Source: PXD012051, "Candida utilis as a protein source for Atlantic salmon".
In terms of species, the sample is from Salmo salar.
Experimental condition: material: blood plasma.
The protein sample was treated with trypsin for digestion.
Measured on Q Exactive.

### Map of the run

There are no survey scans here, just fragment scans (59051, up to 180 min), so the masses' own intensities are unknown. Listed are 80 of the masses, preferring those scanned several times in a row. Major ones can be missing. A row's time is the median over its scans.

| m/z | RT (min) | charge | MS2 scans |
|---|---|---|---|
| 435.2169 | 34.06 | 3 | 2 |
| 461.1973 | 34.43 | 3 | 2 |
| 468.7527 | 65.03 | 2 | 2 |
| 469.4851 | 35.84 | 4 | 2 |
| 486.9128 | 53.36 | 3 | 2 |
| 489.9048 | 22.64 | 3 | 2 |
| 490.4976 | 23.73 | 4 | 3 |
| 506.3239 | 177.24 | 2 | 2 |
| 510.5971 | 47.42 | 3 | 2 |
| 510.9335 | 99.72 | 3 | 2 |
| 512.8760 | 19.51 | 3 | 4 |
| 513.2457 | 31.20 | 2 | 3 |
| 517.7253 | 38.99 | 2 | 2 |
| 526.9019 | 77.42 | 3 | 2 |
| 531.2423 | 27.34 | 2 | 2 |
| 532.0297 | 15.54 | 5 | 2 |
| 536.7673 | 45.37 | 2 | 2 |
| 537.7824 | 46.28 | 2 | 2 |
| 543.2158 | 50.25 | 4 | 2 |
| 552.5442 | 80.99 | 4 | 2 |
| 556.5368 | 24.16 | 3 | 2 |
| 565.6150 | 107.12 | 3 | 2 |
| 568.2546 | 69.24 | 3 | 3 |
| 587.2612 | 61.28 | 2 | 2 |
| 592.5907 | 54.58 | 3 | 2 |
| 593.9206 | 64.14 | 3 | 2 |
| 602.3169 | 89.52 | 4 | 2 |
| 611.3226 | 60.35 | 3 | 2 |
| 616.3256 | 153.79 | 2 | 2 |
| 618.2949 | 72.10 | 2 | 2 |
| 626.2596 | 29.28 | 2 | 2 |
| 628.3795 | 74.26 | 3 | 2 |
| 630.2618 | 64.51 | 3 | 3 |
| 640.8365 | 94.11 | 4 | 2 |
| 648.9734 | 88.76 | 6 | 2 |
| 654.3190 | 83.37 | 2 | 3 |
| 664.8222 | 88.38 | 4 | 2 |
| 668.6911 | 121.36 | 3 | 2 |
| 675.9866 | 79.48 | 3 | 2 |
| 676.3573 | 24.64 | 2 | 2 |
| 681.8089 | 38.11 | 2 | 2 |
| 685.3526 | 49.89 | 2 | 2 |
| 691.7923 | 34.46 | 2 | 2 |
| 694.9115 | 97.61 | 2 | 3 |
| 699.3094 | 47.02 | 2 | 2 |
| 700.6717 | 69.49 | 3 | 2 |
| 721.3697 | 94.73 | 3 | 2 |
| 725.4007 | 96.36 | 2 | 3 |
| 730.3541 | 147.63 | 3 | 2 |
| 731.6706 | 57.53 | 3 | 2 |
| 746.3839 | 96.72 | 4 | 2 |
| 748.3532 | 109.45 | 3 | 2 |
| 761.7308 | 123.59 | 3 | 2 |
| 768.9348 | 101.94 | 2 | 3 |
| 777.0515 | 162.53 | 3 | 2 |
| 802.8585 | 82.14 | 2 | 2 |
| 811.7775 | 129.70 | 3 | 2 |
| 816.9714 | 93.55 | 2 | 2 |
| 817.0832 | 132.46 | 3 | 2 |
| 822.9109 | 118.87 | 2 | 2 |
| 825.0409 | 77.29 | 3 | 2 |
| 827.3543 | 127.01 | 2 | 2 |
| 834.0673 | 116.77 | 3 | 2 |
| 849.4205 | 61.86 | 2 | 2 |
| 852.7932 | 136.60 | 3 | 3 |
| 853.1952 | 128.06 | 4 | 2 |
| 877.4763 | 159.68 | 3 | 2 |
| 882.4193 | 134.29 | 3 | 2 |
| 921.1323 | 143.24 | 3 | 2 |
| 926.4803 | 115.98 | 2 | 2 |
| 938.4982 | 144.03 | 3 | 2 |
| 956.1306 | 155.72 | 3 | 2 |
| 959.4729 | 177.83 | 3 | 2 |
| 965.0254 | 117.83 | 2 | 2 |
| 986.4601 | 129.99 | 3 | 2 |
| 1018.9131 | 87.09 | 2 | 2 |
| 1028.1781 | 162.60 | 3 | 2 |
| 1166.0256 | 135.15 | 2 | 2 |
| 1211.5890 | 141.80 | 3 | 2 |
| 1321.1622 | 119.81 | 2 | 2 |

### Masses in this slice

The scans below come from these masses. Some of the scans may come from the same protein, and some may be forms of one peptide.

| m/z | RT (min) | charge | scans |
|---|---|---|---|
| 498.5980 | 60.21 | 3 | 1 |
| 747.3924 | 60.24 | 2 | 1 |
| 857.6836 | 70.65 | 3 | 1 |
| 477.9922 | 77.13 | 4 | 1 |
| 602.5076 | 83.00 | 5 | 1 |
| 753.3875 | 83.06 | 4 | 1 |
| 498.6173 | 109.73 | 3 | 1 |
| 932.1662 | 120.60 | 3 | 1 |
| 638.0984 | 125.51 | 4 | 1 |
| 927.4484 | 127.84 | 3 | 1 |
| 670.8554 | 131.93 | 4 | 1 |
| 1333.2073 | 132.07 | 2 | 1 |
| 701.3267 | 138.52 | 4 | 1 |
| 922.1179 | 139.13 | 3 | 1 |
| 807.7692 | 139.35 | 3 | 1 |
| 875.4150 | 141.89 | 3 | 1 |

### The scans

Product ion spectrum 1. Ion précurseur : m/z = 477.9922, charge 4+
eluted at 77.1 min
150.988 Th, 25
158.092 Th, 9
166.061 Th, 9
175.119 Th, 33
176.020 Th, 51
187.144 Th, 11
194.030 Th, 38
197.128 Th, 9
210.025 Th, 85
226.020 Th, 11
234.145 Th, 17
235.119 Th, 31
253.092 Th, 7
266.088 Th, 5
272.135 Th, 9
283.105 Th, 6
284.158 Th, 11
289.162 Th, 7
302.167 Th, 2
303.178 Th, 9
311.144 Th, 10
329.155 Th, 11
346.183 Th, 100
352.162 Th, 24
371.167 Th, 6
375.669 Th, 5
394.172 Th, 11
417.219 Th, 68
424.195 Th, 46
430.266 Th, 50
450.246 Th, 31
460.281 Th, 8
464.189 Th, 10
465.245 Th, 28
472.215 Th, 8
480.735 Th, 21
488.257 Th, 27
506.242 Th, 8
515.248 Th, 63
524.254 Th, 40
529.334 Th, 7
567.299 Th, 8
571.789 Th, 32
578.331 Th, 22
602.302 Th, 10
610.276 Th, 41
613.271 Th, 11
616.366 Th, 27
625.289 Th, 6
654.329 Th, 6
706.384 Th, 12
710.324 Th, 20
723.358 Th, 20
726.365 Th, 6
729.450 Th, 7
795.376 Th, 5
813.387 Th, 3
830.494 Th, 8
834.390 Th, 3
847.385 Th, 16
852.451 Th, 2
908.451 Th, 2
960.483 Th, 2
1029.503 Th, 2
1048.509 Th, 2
Ranked matches:
1. PHNDVFHISIFNAAGNR [confident, 99%]
Source protein: Complement C4 (LOC106573398, A0ABM3EVL7)
Peak labels: 158.092: y1-NH3+, 175.119: y1+, 235.119: b2+, 272.135: y2-NH3+, 289.162: y2+, 329.155: y3-NH3+, 346.183: y3+, 417.219: y4+, 424.195: b7++, 464.189: b4+, 480.735: b8++, 488.257: y5+, 515.248: b9-H2O++, 524.254: b9++, 571.789: b10-H2O++, 602.302: y6+, 654.329: b11++, 710.324: b6+, 847.385: b7+

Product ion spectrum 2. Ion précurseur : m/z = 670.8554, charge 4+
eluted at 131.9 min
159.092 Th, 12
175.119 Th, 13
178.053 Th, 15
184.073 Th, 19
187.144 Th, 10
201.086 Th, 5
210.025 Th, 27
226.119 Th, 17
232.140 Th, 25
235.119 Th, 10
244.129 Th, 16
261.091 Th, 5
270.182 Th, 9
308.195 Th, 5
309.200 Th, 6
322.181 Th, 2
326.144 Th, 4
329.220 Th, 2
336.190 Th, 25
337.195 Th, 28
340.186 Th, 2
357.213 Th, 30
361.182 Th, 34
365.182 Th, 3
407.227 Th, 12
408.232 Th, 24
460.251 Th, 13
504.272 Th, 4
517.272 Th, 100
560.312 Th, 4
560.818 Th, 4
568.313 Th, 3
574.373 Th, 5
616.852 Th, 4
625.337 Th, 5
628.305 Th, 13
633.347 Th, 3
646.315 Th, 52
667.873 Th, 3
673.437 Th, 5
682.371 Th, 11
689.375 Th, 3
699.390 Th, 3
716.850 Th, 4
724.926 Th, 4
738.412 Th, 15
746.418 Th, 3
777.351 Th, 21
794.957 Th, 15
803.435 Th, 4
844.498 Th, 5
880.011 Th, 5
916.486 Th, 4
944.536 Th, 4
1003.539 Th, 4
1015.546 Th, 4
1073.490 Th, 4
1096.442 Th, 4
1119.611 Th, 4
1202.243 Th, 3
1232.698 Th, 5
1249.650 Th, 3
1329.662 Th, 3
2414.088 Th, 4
Ranked matches:
1. DKLPTFVDVPHLLLVAEM(ox)EGVEGR [confident, 99%]
Source protein: Complement C4 (LOC106573398, A0ABM3EVL7)
Peak labels: 175.119: y1+, 201.086: int(AE), 226.119: b2-H2O+, 232.140: y2+, 235.119: int(PH), 244.129: b2+, 329.220: a3+, 340.186: b3-NH3+, 357.213: b3+, 361.182: y3+, 460.251: y4+, 517.272: y5+, 574.373: int(PHLLL), 625.337: b11++, 628.305: y6-H2O+, 646.315: y6+, 673.437: int(PHLLLV), 738.412: b13++, 794.957: b14++, 844.498: b15++, 880.011: b16++, 916.486: b8+, 944.536: b17++, 1015.546: b9+, 1249.650: b11+

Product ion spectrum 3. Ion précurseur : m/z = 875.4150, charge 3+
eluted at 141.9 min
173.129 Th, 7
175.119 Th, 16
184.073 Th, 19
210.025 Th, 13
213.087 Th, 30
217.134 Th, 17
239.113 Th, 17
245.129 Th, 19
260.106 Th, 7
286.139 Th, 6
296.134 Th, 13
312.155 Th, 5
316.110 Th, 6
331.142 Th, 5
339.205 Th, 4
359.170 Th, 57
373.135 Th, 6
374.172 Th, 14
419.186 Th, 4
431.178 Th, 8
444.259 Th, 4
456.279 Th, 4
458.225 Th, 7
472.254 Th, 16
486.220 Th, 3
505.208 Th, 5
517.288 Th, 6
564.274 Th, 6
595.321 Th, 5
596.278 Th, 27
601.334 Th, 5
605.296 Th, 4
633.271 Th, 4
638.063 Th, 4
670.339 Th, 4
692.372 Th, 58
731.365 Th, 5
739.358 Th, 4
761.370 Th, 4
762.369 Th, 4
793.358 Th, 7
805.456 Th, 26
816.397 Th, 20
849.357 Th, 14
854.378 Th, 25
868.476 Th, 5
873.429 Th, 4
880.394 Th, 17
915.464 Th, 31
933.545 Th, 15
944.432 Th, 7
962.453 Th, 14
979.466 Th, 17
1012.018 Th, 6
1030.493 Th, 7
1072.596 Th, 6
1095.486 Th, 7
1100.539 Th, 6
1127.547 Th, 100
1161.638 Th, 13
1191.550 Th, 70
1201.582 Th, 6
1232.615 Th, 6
Ranked matches:
1. AEDGIFTDIPFNIPDVSEM(ox)GVWR [confident, 99%]
Source protein: Complement C4 (LOC106573398, A0ABM3EVL7)
Peak labels: 175.119: y1+, 286.139: int(DGI), 312.155: int(PDV), 316.110: b3+, 359.170: int(PFN), 373.135: b4+, 431.178: int(DVSE), 458.225: a5+, 472.254: int(IPFN), 486.220: b5+, 517.288: y4+, 564.274: y10-CH4SO++, 596.278: y10++, 793.358: y6+, 816.397: y7-CH4SO+, 849.357: b8+, 880.394: y7+, 915.464: y8-CH4SO+, 944.432: b9-H2O+, 962.453: b9+, 979.466: y8+, 1030.493: y9-CH4SO+, 1127.547: y10-CH4SO+, 1191.550: y10+

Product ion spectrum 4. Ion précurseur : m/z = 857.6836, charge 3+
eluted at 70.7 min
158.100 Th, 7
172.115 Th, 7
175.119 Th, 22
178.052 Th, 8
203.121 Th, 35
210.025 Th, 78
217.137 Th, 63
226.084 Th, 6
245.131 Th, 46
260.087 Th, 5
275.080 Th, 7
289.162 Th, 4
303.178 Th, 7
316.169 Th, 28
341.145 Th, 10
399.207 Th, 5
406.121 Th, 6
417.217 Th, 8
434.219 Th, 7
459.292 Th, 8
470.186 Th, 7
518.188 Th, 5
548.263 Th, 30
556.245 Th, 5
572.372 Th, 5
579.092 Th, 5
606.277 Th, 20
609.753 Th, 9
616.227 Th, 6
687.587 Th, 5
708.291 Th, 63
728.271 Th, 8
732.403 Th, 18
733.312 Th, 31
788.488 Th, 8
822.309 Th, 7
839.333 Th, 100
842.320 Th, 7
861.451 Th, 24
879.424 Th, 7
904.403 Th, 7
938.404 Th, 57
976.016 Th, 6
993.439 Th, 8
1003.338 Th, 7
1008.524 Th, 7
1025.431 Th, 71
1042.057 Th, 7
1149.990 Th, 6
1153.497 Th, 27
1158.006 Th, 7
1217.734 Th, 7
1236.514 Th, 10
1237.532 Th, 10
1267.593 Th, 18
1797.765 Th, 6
Ranked matches:
1. MIATPENEEENC(cam)QSVMC(cam)NMQR [confident, 99%]
Source protein: Complement C1q-like protein 2 (LOC106566219, A0A1S3LFG7)
Peak labels: 175.119: y1+, 217.137: a2+, 245.131: b2+, 275.080: int(NC(cam)), 303.178: y2+, 316.169: b3+, 341.145: int(PEN), 399.207: b4-H2O+, 406.121: int(MC(cam)N), 417.217: b4+, 434.219: y3+, 470.186: int(PENE), 548.263: y4+, 708.291: y5+, 728.271: int(PENEEE), 822.309: y6-NH3+, 839.333: y6+, 938.404: y7+, 1025.431: y8+, 1153.497: y9+

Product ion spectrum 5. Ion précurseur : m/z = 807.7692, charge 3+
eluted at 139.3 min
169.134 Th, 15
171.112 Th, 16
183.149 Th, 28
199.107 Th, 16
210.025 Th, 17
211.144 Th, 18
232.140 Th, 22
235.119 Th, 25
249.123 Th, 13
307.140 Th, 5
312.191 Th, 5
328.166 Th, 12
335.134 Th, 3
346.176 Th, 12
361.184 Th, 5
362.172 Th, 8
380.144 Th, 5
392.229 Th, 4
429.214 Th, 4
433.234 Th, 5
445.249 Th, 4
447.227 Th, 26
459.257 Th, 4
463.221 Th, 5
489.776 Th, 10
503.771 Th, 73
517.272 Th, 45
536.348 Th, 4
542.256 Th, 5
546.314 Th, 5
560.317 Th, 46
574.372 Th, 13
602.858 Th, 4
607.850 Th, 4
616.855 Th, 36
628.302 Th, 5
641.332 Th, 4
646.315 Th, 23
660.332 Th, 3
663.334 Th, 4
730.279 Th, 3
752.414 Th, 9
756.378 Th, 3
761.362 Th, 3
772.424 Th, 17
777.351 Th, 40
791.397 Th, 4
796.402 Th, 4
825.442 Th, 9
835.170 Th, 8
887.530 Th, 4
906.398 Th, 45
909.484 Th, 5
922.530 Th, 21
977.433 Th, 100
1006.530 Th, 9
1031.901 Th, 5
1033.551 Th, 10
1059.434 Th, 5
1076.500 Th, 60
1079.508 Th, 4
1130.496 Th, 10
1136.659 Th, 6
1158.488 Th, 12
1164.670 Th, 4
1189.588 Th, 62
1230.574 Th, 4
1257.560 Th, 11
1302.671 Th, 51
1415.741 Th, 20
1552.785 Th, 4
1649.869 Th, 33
Compared with scan 2, the neutral mass is about 259.11 Da lighter. Shared peaks include that scan's y2+, y3+, y5+ and y6+.
Ranked matches:
1. LPTFVDVPHLLLVAEMEGVEGR [confident, 99%]
Source protein: Complement C4 (LOC106573398, A0ABM3EVL7)
Peak labels: 171.112: int(VA), 183.149: a2+, 199.107: int(PT), 211.144: b2+, 232.140: y2+, 235.119: int(PH), 249.123: int(TF), 312.191: b3+, 328.166: int(PTF-H2O), 346.176: int(PTF), 361.184: y3+, 362.172: int(FVD), 459.257: b4+, 463.221: int(TFVD), 503.771: b9++, 517.272: y5+, 560.317: b10++, 574.372: int(PHLLL), 607.850: b11-H2O++, 616.855: b11++, 628.302: y6-H2O+, 646.315: y6+, 772.424: b7+, 777.351: y7+, 825.442: y15++, 906.398: y8+, 977.433: y9+, 1006.530: b9+, 1076.500: y10+, 1189.588: y11+, 1302.671: y12+, 1415.741: y13+, 1649.869: y15+

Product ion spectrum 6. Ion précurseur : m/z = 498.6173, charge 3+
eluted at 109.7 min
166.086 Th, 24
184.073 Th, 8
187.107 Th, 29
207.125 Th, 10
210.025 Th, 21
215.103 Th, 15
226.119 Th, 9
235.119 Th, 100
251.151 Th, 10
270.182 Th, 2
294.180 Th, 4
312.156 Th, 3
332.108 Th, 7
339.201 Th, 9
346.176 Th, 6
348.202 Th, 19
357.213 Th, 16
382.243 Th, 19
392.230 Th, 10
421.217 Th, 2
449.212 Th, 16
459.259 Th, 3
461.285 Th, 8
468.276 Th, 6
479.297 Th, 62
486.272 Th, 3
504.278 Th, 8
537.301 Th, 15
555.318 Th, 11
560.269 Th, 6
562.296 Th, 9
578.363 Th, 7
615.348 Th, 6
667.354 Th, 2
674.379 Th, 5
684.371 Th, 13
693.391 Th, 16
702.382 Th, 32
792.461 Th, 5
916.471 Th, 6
Ranked matches:
1. DKLPTFVDVPHLL [confident, 99%]
Source protein: Complement C4 (LOC106573398, A0ABM3EVL7)
Peak labels: 187.107: int(VD-CO), 207.125: int(PH-CO), 215.103: int(VD), 226.119: b2-H2O+, 235.119: int(PH), 251.151: int(HL), 312.156: int(DVP), 339.201: b3-H2O+, 346.176: int(PTF), 348.202: int(PHL), 357.213: b3+, 382.243: y3+, 449.212: int(DVPH), 459.259: int(LPTF), 461.285: y4-H2O+, 479.297: y4+, 537.301: b5-H2O+, 555.318: b5+, 560.269: int(PTFVD), 578.363: y5+, 684.371: b6-H2O+, 693.391: y6+, 702.382: b6+, 792.461: y7+, 916.471: b8+

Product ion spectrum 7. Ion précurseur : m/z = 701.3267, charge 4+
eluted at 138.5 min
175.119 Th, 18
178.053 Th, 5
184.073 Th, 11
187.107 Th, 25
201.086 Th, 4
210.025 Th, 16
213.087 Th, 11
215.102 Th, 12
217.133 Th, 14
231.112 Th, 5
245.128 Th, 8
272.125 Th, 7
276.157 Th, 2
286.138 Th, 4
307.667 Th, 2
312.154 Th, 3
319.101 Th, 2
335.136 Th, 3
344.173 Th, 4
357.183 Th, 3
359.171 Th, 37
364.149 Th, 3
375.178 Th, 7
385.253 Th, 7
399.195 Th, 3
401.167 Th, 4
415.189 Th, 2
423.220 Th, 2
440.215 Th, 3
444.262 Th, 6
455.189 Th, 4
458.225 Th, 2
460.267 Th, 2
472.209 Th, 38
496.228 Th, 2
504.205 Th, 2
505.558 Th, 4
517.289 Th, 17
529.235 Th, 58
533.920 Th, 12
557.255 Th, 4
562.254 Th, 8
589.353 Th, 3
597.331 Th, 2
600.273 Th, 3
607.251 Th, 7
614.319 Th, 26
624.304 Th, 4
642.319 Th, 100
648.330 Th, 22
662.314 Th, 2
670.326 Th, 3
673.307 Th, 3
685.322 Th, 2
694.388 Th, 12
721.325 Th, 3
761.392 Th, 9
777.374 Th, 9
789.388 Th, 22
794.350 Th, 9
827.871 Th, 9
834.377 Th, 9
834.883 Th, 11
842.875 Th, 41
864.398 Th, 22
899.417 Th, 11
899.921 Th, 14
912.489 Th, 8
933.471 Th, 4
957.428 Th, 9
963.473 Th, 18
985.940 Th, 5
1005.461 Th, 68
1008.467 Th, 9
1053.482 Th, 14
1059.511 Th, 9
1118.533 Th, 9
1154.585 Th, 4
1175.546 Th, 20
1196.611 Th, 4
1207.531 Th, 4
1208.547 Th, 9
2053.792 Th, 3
Ranked matches:
1. RAEDGIFTDIPFNIPDVSEMGVWR, carrying a calcium ion in place of two protons (+37.947 Da) at an undetermined site [probable, 90%]
Source protein: Complement C4 (LOC106573398, A0ABM3EVL7)
Peak labels: 175.119: y1+, 187.107: int(VS), 201.086: int(AE), 217.133: int(PF-CO), 245.128: int(PF), 286.138: int(DGI), 344.173: y2-NH3+, 357.183: b3+, 359.171: int(PFN), 364.149: int(FTD), 455.189: b4-NH3+, 460.267: y3+, 472.209: b4+, 517.289: y4+, 529.235: b5+, 607.251: y10++, 624.304: b6-H2O+, 642.319: b6+, 648.330: y5+, 761.392: a7+, 777.374: y6+, 789.388: b7+, 794.350: y13++, 842.875: y14++, 864.398: y7+, 899.417: y15++, 899.921: y15++ M+1, 963.473: y8+, 1005.461: b9+, 1118.533: b10+

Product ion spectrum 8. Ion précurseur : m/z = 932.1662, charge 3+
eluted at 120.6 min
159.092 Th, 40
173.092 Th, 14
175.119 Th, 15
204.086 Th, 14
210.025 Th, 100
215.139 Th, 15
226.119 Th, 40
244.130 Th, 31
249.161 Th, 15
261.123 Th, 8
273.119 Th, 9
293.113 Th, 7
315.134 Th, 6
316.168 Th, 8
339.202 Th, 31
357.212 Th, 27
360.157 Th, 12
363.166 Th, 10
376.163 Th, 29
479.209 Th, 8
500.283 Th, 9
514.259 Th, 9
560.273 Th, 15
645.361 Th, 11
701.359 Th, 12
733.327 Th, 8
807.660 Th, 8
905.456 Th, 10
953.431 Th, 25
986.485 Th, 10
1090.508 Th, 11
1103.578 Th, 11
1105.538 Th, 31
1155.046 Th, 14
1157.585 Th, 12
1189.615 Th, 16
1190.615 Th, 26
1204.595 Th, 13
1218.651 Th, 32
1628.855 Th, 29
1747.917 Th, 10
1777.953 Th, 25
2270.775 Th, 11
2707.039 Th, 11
Ranked matches:
1. DKLPTFVDVPHLLLVAEMEGVEGRK via the M+2 peak [probable, 90%]
Source protein: Complement C4 (LOC106573398, A0ABM3EVL7)
Peak labels: 226.119: b2-H2O+, 244.130: b2+, 339.202: b3-H2O+, 357.212: b3+, 560.273: int(PTFVD), 645.361: y6+, 905.456: y8+, 1105.538: y10+, 1204.595: y11+, 1218.651: y22++, 1777.953: y16+

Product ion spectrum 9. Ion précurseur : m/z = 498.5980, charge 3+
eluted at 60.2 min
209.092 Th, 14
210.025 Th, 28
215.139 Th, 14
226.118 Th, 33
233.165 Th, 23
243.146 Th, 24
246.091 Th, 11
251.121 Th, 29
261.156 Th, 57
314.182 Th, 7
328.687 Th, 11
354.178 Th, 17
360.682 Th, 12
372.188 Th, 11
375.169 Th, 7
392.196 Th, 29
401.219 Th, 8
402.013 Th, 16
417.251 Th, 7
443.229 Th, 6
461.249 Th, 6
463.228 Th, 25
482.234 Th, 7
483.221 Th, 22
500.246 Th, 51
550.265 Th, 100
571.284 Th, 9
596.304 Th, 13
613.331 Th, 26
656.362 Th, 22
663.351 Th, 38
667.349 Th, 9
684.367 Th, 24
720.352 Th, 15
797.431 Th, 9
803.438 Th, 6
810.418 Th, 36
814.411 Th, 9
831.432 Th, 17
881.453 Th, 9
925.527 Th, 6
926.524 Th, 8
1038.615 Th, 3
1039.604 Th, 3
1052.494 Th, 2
Ranked matches:
1. NKEQIAFISAMNK [confident, 99%]
Source protein: Complement C1q-like protein 2 (LOC106566219, A0A1S3LFG7)
Peak labels: 226.118: b2-NH3+, 243.146: b2+, 246.091: int(MN), 261.156: y2+, 354.178: b3-H2O+, 372.188: b3+, 375.169: y3-NH3+, 392.196: y3+, 463.228: y4+, 482.234: b4-H2O+, 483.221: b4-NH3+, 500.246: b4+, 550.265: y5+, 596.304: b5-NH3+, 613.331: b5+, 663.351: y6+, 684.367: b6+, 803.438: a7+, 810.418: y7+, 814.411: b7-NH3+, 831.432: b7+, 881.453: y8+

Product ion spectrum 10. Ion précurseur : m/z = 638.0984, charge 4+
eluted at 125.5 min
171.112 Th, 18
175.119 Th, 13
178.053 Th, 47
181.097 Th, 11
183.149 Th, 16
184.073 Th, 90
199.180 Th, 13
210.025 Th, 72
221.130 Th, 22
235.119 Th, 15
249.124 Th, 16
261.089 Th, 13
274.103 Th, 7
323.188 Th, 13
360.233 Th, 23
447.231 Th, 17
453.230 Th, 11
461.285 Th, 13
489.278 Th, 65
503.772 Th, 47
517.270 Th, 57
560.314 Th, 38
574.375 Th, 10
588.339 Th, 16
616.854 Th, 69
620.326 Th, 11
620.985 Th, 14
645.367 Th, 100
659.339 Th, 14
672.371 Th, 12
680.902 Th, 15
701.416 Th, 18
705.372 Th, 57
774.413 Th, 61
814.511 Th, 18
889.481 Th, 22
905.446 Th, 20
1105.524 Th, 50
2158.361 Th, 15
Relative to scan 5, the neutral mass is about 128.08 Da heavier. The peaks in common include that scan's b9++, b10++ and b11++. Moved by the same mass, divided by the ion's charge: that scan's y7+ to 905.446 (y8+ here), y9+ to 1105.524 (y10+ here), y15++ to 889.481 (y16++ here).
Ranked matches:
1. LPTFVDVPHLLLVAEMEGVEGRK [confident, 99%]
Source protein: Complement C4 (LOC106573398, A0ABM3EVL7)
Peak labels: 171.112: int(VA), 183.149: a2+, 221.130: int(TF-CO), 235.119: int(PH), 249.124: int(TF), 261.089: int(EM), 323.188: y6++, 360.233: y3+, 453.230: y8++, 461.285: int(PHLL), 489.278: y4+, 503.772: b9++, 560.314: b10++, 588.339: y5+, 616.854: b11++, 645.367: y6+, 659.339: y12++, 774.413: y7+, 889.481: y16++, 905.446: y8+, 1105.524: y10+

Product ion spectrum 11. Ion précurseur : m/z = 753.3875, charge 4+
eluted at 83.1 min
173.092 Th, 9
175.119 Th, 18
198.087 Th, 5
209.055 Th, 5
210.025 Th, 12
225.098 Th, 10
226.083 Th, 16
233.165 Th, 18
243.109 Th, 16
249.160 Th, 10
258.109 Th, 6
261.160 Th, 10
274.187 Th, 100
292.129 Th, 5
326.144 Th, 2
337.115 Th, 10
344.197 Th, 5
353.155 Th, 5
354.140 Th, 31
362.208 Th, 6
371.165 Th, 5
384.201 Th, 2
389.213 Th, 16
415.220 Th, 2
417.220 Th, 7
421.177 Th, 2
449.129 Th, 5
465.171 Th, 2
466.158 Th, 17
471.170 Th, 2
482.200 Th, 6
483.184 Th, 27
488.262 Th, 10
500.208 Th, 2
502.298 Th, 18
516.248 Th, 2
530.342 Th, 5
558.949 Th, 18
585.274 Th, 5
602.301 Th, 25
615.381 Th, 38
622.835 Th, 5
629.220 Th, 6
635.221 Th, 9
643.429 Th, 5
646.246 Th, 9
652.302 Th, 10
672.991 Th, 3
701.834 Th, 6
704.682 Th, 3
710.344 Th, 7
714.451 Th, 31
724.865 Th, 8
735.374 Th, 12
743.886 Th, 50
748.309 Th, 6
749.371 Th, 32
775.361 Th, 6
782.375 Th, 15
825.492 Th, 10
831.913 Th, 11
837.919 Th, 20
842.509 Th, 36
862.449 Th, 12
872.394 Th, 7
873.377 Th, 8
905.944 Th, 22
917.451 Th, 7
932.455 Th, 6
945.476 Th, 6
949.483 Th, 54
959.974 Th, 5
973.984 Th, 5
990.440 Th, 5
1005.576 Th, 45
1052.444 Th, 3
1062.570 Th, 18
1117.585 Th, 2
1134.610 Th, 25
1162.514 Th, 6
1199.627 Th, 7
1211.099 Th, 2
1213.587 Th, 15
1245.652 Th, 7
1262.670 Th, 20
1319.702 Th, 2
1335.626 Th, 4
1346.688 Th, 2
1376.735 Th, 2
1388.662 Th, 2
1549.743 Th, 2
Ranked matches:
1. IFTLNHSMRPHNDVFHISIFNAAGNR via the M+2 peak [confident, 99%]
Source protein: Complement C4 (LOC106573398, A0ABM3EVL7)
Peak labels: 175.119: y1+, 233.165: a2+, 243.109: int(AGN), 261.160: b2+, 344.197: b3-H2O+, 362.208: b3+, 384.201: int(VFH), 417.220: y4+, 488.262: y5+, 558.949: y15+++, 585.274: y6-NH3+, 602.301: y6+, 724.865: b12++, 749.371: y7+, 782.375: b13++, 831.913: b14++, 837.919: y15++, 862.449: y8+, 932.455: y9-NH3+, 945.476: b25+++, 949.483: y9+, 973.984: b16++, 1062.570: y10+, 1199.627: y11+, 1346.688: y12+

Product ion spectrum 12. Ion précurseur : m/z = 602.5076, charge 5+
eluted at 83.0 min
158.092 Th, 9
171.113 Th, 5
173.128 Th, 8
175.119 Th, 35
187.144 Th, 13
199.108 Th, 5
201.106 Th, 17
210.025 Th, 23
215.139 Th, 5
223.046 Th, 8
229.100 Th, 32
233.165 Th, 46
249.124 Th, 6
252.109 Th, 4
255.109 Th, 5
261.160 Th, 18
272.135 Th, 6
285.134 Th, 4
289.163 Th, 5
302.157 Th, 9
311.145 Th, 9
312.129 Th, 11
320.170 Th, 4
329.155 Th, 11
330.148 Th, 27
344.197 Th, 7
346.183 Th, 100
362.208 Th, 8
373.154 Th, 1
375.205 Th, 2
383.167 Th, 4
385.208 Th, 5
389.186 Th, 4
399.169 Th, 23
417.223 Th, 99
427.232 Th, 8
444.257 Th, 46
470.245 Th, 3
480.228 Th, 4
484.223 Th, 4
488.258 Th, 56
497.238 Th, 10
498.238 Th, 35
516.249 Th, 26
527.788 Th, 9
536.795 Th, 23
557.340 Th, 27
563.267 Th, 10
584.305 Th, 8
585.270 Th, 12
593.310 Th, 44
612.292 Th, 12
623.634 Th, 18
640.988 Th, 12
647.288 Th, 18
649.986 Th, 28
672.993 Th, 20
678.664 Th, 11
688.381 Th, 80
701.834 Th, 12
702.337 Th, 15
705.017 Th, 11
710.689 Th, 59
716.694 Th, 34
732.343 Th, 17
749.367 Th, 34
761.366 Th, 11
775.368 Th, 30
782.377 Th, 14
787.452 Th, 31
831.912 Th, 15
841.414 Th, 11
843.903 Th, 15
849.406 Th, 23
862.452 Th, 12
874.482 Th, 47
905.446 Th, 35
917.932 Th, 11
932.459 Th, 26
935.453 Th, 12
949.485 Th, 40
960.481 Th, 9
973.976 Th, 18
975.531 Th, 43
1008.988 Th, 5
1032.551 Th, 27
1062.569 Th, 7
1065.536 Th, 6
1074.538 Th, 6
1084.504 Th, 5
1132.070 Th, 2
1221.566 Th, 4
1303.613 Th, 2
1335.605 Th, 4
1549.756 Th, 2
Against scan 1, this peptide measures about 1099.56 Da heavier. Shared peaks include that scan's y1+, y2+, y3+, y4+ and y5+. Moved by the same mass, divided by the ion's charge: scan 1's b7++ to 973.976 (b16++ here).
Ranked matches:
1. IFTLNHSMRPHNDVFHISIFNAAGNR [confident, 99%]
Source protein: Complement C4 (LOC106573398, A0ABM3EVL7)
Peak labels: 158.092: y1-NH3+, 175.119: y1+, 233.165: a2+, 261.160: b2+, 272.135: y2-NH3+, 289.163: y2+, 329.155: y3-NH3+, 344.197: b3-H2O+, 346.183: y3+, 362.208: b3+, 375.205: int(IFN), 417.223: y4+, 488.258: y5+, 585.270: y6-NH3+, 732.343: y7-NH3+, 749.367: y7+, 782.377: b13++, 831.912: b14++, 862.452: y8+, 905.446: b15++, 932.459: y9-NH3+, 949.485: y9+, 973.976: b16++, 1062.569: y10+

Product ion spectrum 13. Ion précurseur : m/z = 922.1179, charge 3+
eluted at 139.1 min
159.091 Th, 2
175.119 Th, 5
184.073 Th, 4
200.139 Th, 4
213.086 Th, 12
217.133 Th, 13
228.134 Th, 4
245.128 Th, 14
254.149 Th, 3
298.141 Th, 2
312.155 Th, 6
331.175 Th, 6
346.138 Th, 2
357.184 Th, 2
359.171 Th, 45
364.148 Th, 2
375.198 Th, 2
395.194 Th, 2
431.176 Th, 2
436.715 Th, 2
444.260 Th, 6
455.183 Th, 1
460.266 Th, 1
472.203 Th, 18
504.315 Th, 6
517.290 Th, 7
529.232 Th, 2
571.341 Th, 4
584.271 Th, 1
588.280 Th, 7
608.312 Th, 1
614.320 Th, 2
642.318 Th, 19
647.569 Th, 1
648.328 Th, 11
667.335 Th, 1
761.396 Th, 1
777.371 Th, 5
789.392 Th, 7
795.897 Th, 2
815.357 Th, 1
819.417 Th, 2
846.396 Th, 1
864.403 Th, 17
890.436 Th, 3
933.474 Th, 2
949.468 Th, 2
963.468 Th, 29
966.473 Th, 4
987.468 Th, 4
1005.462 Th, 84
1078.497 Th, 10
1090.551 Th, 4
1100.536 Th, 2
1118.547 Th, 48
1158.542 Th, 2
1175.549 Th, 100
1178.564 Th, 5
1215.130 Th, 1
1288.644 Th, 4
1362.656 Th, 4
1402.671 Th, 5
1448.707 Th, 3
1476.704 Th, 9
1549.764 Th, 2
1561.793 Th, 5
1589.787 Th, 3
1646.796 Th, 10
Against scan 7, this peptide measures about 37.95 Da lighter. The peaks in common include scan 7's b10+, y1+, y3+, y4+, y5+, y6+, y7+ and y8+. Shifted by that mass, divided by the ion's charge: that scan's y10++ to 588.280.
Ranked matches:
1. RAEDGIFTDIPFNIPDVSEMGVWR [confident, 99%]
Source protein: Complement C4 (LOC106573398, A0ABM3EVL7)
Peak labels: 159.091: imm(W), 175.119: y1+, 200.139: int(NI-CO), 213.086: int(PD), 217.133: int(PF-CO), 228.134: int(NI), 245.128: int(PF), 312.155: int(PDV), 346.138: int(FTD-H2O), 357.184: b3+, 359.171: int(PFN), 364.148: int(FTD), 395.194: b7++, 431.176: int(DVSE), 436.715: b8-H2O++, 455.183: b4-NH3+, 460.266: y3+, 517.290: y4+, 529.232: b5+, 588.280: y10++, 608.312: b11++, 642.318: b6+, 648.328: y5+, 761.396: a7+, 777.371: y6+, 789.392: b7+, 846.396: y7-H2O+, 864.403: y7+, 890.436: b8+, 963.468: y8+, 1005.462: b9+, 1078.497: y9+, 1090.551: a10+, 1100.536: b10-H2O+, 1118.547: b10+, 1175.549: y10+, 1288.644: y11+, 1362.656: b12+, 1402.671: y12+, 1448.707: a13+, 1476.704: b13+, 1549.764: y13+, 1561.793: a14+, 1589.787: b14+, 1646.796: y14+

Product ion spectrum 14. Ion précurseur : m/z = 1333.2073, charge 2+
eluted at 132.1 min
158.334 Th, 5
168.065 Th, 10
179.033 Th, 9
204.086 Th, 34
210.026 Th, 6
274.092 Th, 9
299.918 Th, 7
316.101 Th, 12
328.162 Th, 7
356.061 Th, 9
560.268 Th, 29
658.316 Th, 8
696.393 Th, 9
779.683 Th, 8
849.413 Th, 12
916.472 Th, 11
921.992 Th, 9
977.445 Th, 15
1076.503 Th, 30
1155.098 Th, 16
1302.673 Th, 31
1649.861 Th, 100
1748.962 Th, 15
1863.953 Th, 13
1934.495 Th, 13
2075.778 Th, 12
Ranked matches:
1. DKLPTFVDVPHLLLVAEMEGVEGR via the M+1 peak [probable, 90%]
Source protein: Complement C4 (LOC106573398, A0ABM3EVL7)
Peak labels: 560.268: int(PTFVD), 916.472: b8+, 977.445: y9+, 1076.503: y10+, 1302.673: y12+, 1649.861: y15+, 1748.962: y16+, 1863.953: y17+

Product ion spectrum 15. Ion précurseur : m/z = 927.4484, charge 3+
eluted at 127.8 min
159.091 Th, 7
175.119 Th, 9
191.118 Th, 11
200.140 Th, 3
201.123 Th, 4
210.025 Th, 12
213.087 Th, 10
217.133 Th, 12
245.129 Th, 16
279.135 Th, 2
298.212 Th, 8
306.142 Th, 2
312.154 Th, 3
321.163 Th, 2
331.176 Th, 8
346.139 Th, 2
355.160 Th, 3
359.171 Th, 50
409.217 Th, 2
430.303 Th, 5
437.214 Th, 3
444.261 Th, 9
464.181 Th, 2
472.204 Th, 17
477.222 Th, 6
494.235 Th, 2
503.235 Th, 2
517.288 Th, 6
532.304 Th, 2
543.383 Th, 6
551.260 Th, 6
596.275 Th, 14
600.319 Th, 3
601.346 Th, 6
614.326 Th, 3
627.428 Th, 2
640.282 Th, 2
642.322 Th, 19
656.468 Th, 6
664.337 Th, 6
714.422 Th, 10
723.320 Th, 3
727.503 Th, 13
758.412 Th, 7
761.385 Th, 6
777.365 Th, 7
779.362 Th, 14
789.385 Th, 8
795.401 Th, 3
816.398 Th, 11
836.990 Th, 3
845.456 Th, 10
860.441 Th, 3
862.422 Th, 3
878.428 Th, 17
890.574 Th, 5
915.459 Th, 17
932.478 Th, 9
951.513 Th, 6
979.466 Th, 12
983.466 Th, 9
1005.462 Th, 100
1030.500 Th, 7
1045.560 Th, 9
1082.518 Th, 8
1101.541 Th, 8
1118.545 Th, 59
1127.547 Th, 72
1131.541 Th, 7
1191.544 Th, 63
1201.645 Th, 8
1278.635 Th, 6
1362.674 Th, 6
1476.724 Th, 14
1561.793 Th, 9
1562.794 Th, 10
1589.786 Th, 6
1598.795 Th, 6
Against scan 13, this peptide measures about 15.99 Da heavier. Shared peaks include that scan's b6+, b7+, b9+, b10+, b12+, b14+, y1+ and y4+. Moved by the same mass, divided by the ion's charge: scan 13's y8+ to 979.466, y10+ to 1191.544, y10++ to 596.275.
Ranked matches:
1. RAEDGIFTDIPFNIPDVSEM(ox)GVWR [probable, 90%]
Source protein: Complement C4 (LOC106573398, A0ABM3EVL7)
Peak labels: 159.091: imm(W), 175.119: y1+, 213.087: int(PD), 217.133: int(PF-CO), 245.129: int(PF), 312.154: int(PDV), 359.171: int(PFN), 494.235: b9-H2O++, 503.235: b9++, 517.288: y4+, 551.260: b10-NH3++, 596.275: y10++, 614.326: a6+, 642.322: b6+, 789.385: b7+, 795.401: b14++, 816.398: y7-CH4SO+, 979.466: y8+, 1005.462: b9+, 1030.500: y9-CH4SO+, 1118.545: b10+, 1127.547: y10-CH4SO+, 1191.544: y10+, 1362.674: b12+, 1561.793: a14+, 1562.794: a14+ M+1, 1589.786: b14+, 1598.795: y14-CH4SO+

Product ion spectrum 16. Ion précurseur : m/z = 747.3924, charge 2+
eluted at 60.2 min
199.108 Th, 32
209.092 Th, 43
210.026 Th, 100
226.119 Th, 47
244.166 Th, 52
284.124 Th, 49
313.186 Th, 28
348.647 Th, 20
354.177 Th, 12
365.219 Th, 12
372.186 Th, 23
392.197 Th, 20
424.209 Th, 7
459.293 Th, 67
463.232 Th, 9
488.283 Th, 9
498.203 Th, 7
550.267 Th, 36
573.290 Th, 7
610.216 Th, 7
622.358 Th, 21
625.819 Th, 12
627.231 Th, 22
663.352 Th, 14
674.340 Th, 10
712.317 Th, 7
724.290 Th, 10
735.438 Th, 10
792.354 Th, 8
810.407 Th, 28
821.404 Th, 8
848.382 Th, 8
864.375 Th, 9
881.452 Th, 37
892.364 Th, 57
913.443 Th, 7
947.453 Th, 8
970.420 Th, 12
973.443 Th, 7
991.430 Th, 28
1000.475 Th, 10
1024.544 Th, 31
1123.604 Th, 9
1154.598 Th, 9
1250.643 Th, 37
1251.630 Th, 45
The same neutral mass as scan 9, in a different charge state and at about the same time. The peaks in common include scan 9's b3+, y3+, y4+, y5+, y6+, y7+ and y8+.
Ranked matches:
1. NKEQIAFISAMNK [confident, 99%]
Source protein: Complement C1q-like protein 2 (LOC106566219, A0A1S3LFG7)
Peak labels: 226.119: b2-NH3+, 313.186: int(QIA), 354.177: b3-H2O+, 372.186: b3+, 392.197: y3+, 463.232: y4+, 550.267: y5+, 663.352: y6+, 674.340: b12++, 810.407: y7+, 881.452: y8+, 1251.630: y11+

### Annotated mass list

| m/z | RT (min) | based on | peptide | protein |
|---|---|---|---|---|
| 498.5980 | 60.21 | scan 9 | NKEQIAFISAMNK | Complement C1q-like protein 2 (A0A1S3LFG7) |
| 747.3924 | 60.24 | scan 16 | NKEQIAFISAMNK | Complement C1q-like protein 2 (A0A1S3LFG7) |
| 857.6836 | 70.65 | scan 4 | MIATPENEEENC(cam)QSVMC(cam)NMQR | Complement C1q-like protein 2 (A0A1S3LFG7) |
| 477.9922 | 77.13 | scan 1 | PHNDVFHISIFNAAGNR | Complement C4 (A0ABM3EVL7) |
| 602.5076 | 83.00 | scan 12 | IFTLNHSMRPHNDVFHISIFNAAGNR | Complement C4 (A0ABM3EVL7) |
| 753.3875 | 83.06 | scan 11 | IFTLNHSMRPHNDVFHISIFNAAGNR via the M+2 peak | Complement C4 (A0ABM3EVL7) |
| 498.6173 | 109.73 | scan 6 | DKLPTFVDVPHLL | Complement C4 (A0ABM3EVL7) |
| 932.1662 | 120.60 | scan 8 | DKLPTFVDVPHLLLVAEMEGVEGRK via the M+2 peak | Complement C4 (A0ABM3EVL7) |
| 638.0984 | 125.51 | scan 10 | LPTFVDVPHLLLVAEMEGVEGRK | Complement C4 (A0ABM3EVL7) |
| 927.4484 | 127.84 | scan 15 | RAEDGIFTDIPFNIPDVSEM(ox)GVWR | Complement C4 (A0ABM3EVL7) |
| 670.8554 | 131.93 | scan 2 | DKLPTFVDVPHLLLVAEM(ox)EGVEGR | Complement C4 (A0ABM3EVL7) |
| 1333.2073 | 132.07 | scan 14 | DKLPTFVDVPHLLLVAEMEGVEGR via the M+1 peak | Complement C4 (A0ABM3EVL7) |
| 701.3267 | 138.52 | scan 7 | RAEDGIFTDIPFNIPDVSEMGVWR with a calcium ion in place of two protons (+37.947 Da); the site is not settled | Complement C4 (A0ABM3EVL7) |
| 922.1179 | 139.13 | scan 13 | RAEDGIFTDIPFNIPDVSEMGVWR | Complement C4 (A0ABM3EVL7) |
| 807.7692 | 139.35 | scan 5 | LPTFVDVPHLLLVAEMEGVEGR | Complement C4 (A0ABM3EVL7) |
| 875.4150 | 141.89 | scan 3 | AEDGIFTDIPFNIPDVSEM(ox)GVWR | Complement C4 (A0ABM3EVL7) |

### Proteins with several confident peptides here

- Scans 1, 2, 3, 5, 6, 7, 8, 10, 11, 12, 13, 14 and 15: 9 peptides of Complement C4 (LOC106573398, A0ABM3EVL7). These scans cover residues 90-114, 146-171 and 178-201 of its 1724 residues.
- Scans 4, 9 and 16: 2 peptides of Complement C1q-like protein 2 (LOC106566219, A0A1S3LFG7). These scans cover residues 19-39 and 136-148 of its 201 residues.